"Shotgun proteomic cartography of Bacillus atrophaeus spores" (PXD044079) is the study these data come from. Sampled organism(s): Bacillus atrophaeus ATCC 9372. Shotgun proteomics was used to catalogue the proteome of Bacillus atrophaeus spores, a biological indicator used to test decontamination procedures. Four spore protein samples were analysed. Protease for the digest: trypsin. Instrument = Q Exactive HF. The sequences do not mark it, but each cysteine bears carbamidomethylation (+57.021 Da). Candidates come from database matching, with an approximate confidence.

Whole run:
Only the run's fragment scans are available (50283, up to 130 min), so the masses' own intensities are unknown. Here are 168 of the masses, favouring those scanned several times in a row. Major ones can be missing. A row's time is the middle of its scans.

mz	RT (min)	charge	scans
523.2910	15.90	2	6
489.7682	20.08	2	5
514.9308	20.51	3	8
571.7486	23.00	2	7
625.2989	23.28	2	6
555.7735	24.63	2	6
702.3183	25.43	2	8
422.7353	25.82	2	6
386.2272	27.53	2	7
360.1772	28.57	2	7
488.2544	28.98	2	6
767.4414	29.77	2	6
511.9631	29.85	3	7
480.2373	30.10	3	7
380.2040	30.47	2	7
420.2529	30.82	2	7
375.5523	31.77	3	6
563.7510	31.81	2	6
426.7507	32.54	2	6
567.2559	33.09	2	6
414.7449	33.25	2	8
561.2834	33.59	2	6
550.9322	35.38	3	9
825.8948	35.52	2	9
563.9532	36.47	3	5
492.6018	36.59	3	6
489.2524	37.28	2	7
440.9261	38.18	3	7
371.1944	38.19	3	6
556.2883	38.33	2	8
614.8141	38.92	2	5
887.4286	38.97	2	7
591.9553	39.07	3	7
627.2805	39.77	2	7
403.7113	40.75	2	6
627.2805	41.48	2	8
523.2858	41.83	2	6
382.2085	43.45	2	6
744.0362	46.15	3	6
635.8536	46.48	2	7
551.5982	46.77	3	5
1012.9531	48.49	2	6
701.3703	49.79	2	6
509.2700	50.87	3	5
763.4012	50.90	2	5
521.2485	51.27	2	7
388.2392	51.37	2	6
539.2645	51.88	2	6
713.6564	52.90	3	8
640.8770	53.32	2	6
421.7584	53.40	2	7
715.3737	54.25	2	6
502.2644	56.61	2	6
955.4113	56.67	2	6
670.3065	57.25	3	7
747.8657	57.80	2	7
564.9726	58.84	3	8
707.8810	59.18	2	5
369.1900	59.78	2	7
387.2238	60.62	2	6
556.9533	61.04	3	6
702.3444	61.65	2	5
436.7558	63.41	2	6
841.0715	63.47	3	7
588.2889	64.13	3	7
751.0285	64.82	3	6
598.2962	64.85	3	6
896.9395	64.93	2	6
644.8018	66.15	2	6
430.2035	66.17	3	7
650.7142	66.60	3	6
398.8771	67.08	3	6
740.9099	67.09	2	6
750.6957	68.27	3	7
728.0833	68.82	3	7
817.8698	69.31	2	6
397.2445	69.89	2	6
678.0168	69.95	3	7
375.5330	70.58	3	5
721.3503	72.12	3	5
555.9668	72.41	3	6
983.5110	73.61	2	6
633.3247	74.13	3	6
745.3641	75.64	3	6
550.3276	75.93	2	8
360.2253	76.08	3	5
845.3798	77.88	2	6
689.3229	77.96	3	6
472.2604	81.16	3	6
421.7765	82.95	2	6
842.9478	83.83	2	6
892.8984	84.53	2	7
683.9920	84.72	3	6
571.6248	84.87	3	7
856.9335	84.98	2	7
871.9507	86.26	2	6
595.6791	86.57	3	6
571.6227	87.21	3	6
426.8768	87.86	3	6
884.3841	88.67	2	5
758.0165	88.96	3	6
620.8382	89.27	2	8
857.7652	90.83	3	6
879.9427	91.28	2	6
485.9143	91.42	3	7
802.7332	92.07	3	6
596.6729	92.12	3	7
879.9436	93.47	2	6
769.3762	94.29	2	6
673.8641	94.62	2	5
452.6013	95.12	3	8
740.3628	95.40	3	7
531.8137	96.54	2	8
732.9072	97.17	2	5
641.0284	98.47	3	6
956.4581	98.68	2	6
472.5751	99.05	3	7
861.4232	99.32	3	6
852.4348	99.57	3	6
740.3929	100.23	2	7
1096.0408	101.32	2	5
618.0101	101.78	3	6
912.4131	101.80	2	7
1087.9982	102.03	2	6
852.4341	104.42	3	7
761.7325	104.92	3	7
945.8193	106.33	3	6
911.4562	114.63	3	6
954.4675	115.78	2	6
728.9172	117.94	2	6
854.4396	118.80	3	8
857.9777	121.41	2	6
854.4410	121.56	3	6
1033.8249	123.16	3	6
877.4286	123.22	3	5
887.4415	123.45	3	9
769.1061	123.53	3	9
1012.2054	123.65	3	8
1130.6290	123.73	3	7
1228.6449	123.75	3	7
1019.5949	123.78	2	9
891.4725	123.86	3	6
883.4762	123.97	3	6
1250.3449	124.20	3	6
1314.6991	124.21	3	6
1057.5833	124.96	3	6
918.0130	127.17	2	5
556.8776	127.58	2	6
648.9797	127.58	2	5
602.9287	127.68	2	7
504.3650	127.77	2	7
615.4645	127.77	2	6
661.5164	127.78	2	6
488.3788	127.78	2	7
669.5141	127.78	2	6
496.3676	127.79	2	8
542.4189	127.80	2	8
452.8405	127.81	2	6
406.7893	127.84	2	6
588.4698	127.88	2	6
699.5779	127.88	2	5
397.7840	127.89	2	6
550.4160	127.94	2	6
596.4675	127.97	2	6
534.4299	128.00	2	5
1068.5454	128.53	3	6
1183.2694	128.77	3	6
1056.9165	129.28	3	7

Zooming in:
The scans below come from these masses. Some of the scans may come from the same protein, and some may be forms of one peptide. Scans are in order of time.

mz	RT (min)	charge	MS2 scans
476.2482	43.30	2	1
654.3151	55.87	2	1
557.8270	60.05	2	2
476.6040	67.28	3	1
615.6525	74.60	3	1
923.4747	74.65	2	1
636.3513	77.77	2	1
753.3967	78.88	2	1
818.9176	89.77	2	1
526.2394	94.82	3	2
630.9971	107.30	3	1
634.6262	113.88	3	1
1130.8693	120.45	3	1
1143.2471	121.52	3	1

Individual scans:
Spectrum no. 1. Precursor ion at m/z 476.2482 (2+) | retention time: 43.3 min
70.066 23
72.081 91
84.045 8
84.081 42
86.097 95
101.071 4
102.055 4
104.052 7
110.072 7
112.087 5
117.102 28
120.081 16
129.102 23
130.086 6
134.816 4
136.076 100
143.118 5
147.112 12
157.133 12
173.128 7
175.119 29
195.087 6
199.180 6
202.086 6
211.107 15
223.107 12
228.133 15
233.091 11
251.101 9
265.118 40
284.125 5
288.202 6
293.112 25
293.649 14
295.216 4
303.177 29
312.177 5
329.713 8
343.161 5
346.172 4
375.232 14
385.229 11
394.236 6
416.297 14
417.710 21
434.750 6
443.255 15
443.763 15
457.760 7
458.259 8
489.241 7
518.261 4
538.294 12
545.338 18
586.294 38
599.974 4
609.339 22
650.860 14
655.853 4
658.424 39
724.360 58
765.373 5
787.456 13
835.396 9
Candidate peptides: {"VQDAYSLR": 0.99}
Peaks accounted for: V immonium 72.081, Q-NH3 immonium 84.045, L/I immonium 86.097, Q immonium 101.071, R-NH3 immonium 112.087, Y immonium 136.076, y1 175.119, b2-NH3 211.107, int YS-CO 223.107, b2 228.133, int YS-H2O 233.091, int YS 251.101, y2 288.202, b3 343.161, y3 375.232, y7-H2O++ 417.710, y4 538.294, y5 609.339, y6 724.360, y7-NH3 835.396

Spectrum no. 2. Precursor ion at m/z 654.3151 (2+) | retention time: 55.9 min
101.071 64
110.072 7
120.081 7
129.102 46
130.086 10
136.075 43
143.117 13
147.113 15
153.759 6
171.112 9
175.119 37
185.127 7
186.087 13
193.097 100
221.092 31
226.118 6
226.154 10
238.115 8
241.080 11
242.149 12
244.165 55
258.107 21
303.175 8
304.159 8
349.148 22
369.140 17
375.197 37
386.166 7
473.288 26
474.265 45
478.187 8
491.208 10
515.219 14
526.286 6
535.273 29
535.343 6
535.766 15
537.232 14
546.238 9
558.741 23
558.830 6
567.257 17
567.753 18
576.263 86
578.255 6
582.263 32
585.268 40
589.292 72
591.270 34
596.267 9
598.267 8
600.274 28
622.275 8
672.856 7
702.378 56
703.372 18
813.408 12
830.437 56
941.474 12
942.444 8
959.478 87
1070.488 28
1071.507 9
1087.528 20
Candidate peptides: {"GYQEQIDVAER": 0.99}
Peaks accounted for: Q immonium 101.071, Y immonium 136.075, int VA-CO 143.117, int VA 171.112, y1 175.119, a2 193.097, b2 221.092, int QI 242.149, int QE 258.107, y2 304.159, b3 349.148, y3 375.197, int QEQ 386.166, y4 474.265, b4 478.187, y9-H2O++ 535.273, y9-NH3++ 535.766, y5 589.292, y6 702.378, y7-NH3 813.408, y7 830.437, y8-H2O 941.474, y8-NH3 942.444, y8 959.478, y9 1087.528

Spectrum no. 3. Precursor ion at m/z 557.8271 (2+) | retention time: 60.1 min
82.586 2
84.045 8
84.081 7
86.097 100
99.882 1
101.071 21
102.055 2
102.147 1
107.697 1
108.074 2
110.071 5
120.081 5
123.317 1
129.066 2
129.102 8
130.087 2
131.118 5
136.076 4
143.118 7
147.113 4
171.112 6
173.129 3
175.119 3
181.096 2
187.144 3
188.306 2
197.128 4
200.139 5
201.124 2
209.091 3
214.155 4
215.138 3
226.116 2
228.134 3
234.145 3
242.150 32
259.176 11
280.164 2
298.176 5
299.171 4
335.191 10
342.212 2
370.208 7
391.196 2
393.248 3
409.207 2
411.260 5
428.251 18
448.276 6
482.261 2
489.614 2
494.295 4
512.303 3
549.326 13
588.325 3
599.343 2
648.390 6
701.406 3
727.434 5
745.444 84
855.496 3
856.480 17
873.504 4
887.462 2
Candidate peptides: {"AGIQPVTLTSK": 0.99}
Peaks accounted for: Q-NH3 immonium 84.045, K-NH3 immonium 84.081, L/I immonium 86.097, a2 101.071, b2 129.066, y1-H2O 129.102, y1-NH3 130.087, int GI-CO 143.118, y1 147.113, int GI 171.112, int VT-CO 173.129, int TL-CO 187.144, int PV 197.128, int VT 201.124, a3 214.155, int TL 215.138, int QP 226.116, y2 234.145, b3 242.150, int PVT-H2O 280.164, int PVT 298.176, int GIQ 299.171, y3 335.191, a4 342.212, b4 370.208, int PVTL 411.260, y8-H2O++ 428.251, y4 448.276, y5 549.326, int PVTLTS 599.343, y6 648.390, y7-H2O 727.434, y7 745.444, y8-H2O 855.496, y8-NH3 856.480, y8 873.504

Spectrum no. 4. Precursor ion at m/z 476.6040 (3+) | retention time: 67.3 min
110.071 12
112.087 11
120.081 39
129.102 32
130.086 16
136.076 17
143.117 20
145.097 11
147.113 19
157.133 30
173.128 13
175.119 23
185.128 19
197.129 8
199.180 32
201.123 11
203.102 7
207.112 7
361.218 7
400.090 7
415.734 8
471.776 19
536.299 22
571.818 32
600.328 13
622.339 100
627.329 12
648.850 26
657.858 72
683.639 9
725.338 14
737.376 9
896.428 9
Candidate peptides: {"IATAELANIAERR": 0.99}
Peaks accounted for: R-NH3 immonium 112.087, a2 157.133, y1 175.119, b2 185.128, y8++ 471.776, y9++ 536.299, y10++ 571.818, y11++ 622.339, y12-H2O++ 648.850, y12++ 657.858

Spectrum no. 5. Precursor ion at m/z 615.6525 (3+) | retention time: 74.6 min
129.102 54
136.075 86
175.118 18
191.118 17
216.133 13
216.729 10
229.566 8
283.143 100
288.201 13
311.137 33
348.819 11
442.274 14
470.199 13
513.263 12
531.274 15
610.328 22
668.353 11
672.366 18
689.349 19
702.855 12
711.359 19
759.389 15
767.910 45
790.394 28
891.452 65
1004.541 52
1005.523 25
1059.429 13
Candidate peptides: {"FYLSDSKLTTSQGELR": 0.99}
Peaks accounted for: Y immonium 136.075, y1 175.118, int SK 216.133, a2 283.143, y2 288.201, b2 311.137, y11++ 610.328, y6 689.349, y13-NH3++ 702.855, y13++ 711.359, y14-NH3++ 759.389, y14++ 767.910, y7 790.394, y8 891.452, y9 1004.541

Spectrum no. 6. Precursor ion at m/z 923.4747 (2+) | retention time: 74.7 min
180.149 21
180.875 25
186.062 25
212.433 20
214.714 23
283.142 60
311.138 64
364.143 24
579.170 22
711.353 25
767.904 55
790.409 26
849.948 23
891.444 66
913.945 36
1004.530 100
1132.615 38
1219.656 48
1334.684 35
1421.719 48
Candidate peptides: {"FYLSDSKLTTSQGELR at M+1": 0.99}
Peaks accounted for: a2 283.142, b2 311.138, y13++ 711.353, y14++ 767.904, y7 790.409, y8 891.444, precursor-H2O++ 913.945, y9 1004.530, y10 1132.615, y11 1219.656, y12 1334.684, y13 1421.719

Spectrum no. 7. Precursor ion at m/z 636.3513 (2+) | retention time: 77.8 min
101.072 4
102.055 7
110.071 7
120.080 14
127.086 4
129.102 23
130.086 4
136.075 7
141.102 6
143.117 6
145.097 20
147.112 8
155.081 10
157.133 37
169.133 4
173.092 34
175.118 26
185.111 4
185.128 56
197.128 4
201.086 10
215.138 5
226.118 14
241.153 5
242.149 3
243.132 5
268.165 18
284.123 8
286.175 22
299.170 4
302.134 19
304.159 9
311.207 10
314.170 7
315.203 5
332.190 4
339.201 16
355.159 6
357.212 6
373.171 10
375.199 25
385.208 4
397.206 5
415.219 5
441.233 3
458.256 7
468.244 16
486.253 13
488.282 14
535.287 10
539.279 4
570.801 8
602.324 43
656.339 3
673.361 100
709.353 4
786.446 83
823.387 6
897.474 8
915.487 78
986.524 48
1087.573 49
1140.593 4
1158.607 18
Candidate peptides: {"IATAELANIAER": 0.99}
Peaks accounted for: E immonium 102.055, int AT-CO 145.097, int AT-H2O 155.081, a2 157.133, int AT 173.092, y1 175.118, b2 185.128, int AE 201.086, int EL-CO 215.138, int EL 243.132, b3-H2O 268.165, int TAE-H2O 284.123, b3 286.175, int LAN 299.170, int TAE 302.134, y2 304.159, int AEL 314.170, b4-H2O 339.201, b4 357.212, int ATAE 373.171, y3 375.199, y7-NH3++ 385.208, int TAEL 415.219, a5 458.256, b5-H2O 468.244, b5 486.253, y4 488.282, y10-H2O++ 535.287, y11-H2O++ 570.801, y5 602.324, y6-NH3 656.339, y6 673.361, y7 786.446, y8-H2O 897.474, y8 915.487, y9 986.524, y10 1087.573, y11-H2O 1140.593, y11 1158.607

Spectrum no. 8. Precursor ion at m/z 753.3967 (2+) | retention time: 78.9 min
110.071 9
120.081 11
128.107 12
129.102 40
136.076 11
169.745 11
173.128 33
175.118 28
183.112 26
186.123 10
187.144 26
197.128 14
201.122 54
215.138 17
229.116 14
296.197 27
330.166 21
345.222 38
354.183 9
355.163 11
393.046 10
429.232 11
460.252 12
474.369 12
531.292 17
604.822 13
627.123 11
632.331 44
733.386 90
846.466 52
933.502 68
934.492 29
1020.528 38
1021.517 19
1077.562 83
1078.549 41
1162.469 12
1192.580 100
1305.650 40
Candidate peptides: {"VTLDGSSLTTADVAR": 0.99}
Peaks accounted for: a2 173.128, y1 175.118, b2-H2O 183.112, int TL-CO 187.144, int TL-H2O 197.128, b2 201.122, int TL 215.138, int LD 229.116, b3-H2O 296.197, int TLD 330.166, y3 345.222, b4 429.232, y4 460.252, y5 531.292, y6 632.331, y7 733.386, y8 846.466, y9 933.502, y10 1020.528, y11 1077.562, y12 1192.580, y13 1305.650

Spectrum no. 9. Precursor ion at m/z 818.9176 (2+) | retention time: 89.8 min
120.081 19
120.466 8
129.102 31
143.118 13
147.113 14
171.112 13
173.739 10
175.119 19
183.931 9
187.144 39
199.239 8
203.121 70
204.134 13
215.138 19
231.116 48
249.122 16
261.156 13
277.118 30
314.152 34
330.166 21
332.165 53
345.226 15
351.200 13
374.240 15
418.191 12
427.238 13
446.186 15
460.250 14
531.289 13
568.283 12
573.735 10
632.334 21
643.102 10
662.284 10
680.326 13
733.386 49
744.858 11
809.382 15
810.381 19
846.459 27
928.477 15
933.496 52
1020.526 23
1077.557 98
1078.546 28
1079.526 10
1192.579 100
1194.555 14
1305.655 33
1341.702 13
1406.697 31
Against scan 8, this peptide measures about 131.04 Da heavier. Recurring here: that scan's y6, y7, y8, y9, y10, y11, y12 and y13. Moved by the same mass: scan 8's b2 to 332.165 (b3 here).
Candidate peptides: {"MVTLDGSSLTTADVAR": 0.99}
Peaks accounted for: int VA-CO 143.118, int VA 171.112, y1 175.119, int TL-CO 187.144, a2 203.121, int TL 215.138, b2 231.116, b3-H2O 314.152, int TLD 330.166, b3 332.165, y3 345.226, b4-H2O 427.238, y4 460.250, y5 531.289, y6 632.334, y7 733.386, y8 846.459, y9 933.496, y10 1020.526, y11 1077.557, y12 1192.579, y13 1305.655, y14 1406.697

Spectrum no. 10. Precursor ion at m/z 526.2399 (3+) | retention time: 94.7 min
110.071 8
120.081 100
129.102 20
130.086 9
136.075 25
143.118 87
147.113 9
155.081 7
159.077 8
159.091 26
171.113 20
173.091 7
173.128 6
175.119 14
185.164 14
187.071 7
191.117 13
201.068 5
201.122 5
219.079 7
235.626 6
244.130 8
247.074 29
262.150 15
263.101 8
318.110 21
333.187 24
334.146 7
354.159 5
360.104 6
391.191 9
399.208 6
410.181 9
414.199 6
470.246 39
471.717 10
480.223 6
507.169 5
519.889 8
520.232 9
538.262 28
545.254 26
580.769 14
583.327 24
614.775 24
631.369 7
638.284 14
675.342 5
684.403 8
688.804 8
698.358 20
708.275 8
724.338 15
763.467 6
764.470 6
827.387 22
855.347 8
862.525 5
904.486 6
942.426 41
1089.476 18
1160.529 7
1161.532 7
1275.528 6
Candidate peptides: {"GIMDAFDEDIHSAR": 0.99}
Peaks accounted for: H immonium 110.071, F immonium 120.081, a2 143.118, int SA 159.077, b2 171.113, y1 175.119, int DA 187.071, int MD-CO 219.079, y4++ 235.626, int MD 247.074, int FD 263.101, int MDA 318.110, y3 333.187, int DED 360.104, y7++ 414.199, y4 470.246, y8++ 471.717, int FDED 507.169, precursor-H2O+++ 520.232, y9++ 545.254, y10++ 580.769, y5 583.327, y11++ 638.284, y6 698.358, y7 827.387, y8 942.426, y10 1160.529, y10 M+1 1161.532

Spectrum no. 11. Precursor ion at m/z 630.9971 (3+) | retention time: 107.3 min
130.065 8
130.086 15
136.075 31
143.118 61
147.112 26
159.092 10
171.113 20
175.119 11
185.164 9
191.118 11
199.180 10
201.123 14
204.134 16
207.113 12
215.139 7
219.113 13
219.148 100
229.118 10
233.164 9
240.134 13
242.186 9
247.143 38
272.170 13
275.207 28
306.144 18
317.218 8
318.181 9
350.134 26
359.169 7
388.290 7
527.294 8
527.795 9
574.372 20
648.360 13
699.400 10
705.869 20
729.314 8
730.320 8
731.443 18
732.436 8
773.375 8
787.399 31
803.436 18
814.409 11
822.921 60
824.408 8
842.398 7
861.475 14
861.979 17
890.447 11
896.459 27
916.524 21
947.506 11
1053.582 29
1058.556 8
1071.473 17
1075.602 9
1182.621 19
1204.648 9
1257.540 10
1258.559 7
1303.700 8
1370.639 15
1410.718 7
Candidate peptides: {"VFAYDIEHLNDWLKK": 0.99}
Peaks accounted for: y1-NH3 130.086, Y immonium 136.075, y1 147.112, W immonium 159.092, int FA-CO 191.118, int DI-CO 201.123, int FA 219.113, a2 219.148, int DI 229.118, int LK 242.186, b2 247.143, y2 275.207, b3 318.181, int AYD 350.134, y3 388.290, y8++ 527.294, y8++ M+1 527.795, y4 574.372, y10++ 648.360, y11++ 705.869, y12++ 787.399, y6 803.436, y13-NH3++ 814.409, y13++ 822.921, y14++ 896.459, y7 916.524, y8 1053.582, y9 1182.621, y11 1410.718

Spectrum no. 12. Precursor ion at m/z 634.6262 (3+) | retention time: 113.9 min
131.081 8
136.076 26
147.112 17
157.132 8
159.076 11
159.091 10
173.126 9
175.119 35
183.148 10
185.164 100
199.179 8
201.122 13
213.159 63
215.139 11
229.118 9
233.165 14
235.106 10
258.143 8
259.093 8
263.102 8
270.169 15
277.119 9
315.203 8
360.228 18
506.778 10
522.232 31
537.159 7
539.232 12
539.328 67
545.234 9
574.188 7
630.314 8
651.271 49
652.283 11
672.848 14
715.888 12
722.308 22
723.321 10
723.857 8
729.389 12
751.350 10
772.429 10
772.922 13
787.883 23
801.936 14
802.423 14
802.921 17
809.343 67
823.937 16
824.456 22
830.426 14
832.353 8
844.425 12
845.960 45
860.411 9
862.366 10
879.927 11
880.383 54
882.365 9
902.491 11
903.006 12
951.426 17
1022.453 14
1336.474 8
Candidate peptides: {"VLFDFEEAAASAESMER": 0.99}
Peaks accounted for: int AS-CO 131.081, int AS 159.076, y1 175.119, a2 185.164, b2 213.159, int FD-CO 235.106, int EE 259.093, int FD 263.102, int FE 277.119, b3 360.228, y4 522.232, y5 651.271, y6 722.308, y7 809.343, y8-H2O 862.366, y8 880.383, y9 951.426, y10 1022.453

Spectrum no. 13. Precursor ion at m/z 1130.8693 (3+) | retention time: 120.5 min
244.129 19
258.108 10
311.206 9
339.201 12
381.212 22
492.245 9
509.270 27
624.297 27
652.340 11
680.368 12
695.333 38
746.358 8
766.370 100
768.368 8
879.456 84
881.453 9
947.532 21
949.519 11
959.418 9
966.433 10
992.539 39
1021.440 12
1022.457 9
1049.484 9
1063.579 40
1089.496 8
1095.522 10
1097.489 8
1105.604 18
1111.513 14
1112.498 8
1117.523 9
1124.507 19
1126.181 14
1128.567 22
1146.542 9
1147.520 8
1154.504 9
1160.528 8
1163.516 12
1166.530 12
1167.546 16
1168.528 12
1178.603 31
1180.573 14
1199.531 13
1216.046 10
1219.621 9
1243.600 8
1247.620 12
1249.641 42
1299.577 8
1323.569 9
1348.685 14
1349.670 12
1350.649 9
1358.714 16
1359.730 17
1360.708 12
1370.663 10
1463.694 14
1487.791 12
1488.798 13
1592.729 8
Candidate peptides: {"VTLDGSSLTTADVARVLFDFEEAAASAESMER at M+2": 0.60, "PVM(ox)EIQFFGFVYEVMDSVSGQMARMRYR at M+1": 0.15, "another sequence or form": 0.25}
More than one sequence is compatible with the scan.
Peaks accounted for, taking the likeliest candidate: y10 1022.457, y21-NH3++ 1163.516, b23++ 1219.621, b15 1487.791, b15 M+1 1488.798

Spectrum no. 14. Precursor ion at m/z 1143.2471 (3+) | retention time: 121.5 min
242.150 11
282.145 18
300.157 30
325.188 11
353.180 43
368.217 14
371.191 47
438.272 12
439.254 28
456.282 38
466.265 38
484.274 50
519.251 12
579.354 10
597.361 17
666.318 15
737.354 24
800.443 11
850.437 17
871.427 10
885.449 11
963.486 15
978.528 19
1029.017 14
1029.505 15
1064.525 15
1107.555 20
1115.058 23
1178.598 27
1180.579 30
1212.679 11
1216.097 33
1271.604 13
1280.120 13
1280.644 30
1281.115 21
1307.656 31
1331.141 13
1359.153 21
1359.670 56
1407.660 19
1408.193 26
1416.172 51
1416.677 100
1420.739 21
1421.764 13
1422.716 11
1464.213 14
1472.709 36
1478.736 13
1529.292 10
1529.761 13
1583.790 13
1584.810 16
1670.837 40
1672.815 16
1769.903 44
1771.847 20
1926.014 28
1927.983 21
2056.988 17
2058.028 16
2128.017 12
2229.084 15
Candidate peptides: {"EGLALINGTQAMTAMGVVSYIEAEKLAFQSER": 0.99}
Peaks accounted for: int GLA 242.150, b3-H2O 282.145, b3 300.157, b4-H2O 353.180, b4 371.191, a5 456.282, b5-H2O 466.265, b5 484.274, y4 519.251, b6-H2O 579.354, b6 597.361, y5 666.318, y6 737.354, y7 850.437, y15++ 885.449, y17++ 963.486, y8 978.528, y18++ 1029.017, y19++ 1064.525, y9 1107.555, y20++ 1115.058, y10 1178.598, y21++ 1180.579, y22++ 1216.097, y23-NH3++ 1271.604, y23++ 1280.120, b25-H2O++ 1280.644, b25-NH3++ 1281.115, y11 1307.656, y25++ 1359.153, y26-NH3++ 1407.660, y26++ 1416.172, y26++ M+1 1416.677, y12 1420.739, y27-NH3++ 1464.213, y27++ 1472.709, y28++ 1529.292, y13 1583.790, y14 1670.837, y15 1769.903, y17 1926.014, y18 2056.988, y20 2229.084

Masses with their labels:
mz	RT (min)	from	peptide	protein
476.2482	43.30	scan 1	VQDAYSLR	hutH
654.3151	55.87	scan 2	GYQEQIDVAER	hutH
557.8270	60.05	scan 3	AGIQPVTLTSK	hutH
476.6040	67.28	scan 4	IATAELANIAERR	hutH
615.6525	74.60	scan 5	FYLSDSKLTTSQGELR	hutH
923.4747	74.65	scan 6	FYLSDSKLTTSQGELR at M+1	hutH
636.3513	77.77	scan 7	IATAELANIAER	hutH
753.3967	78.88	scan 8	VTLDGSSLTTADVAR	hutH
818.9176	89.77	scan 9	MVTLDGSSLTTADVAR	hutH
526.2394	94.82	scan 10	GIMDAFDEDIHSAR	hutH
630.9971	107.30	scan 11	VFAYDIEHLNDWLKK	hutH
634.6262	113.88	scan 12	VLFDFEEAAASAESMER	hutH
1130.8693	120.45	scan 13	VTLDGSSLTTADVARVLFDFEEAAASAESMER at M+2 (uncertain)	hutH, if the peptide is right
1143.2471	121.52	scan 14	EGLALINGTQAMTAMGVVSYIEAEKLAFQSER	hutH

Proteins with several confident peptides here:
- Scans 1, 2, 3, 4, 5, 6, 7, 8, 9, 10, 11, 12 and 14: 12 peptides of Histidine ammonia-lyase (hutH, A0ABM5M2N5). These scans cover residues 1-33, 177-219, 230-254, 257-280, 340-352 and 477-491 of its 506 residues. Scan 13 may belong here too.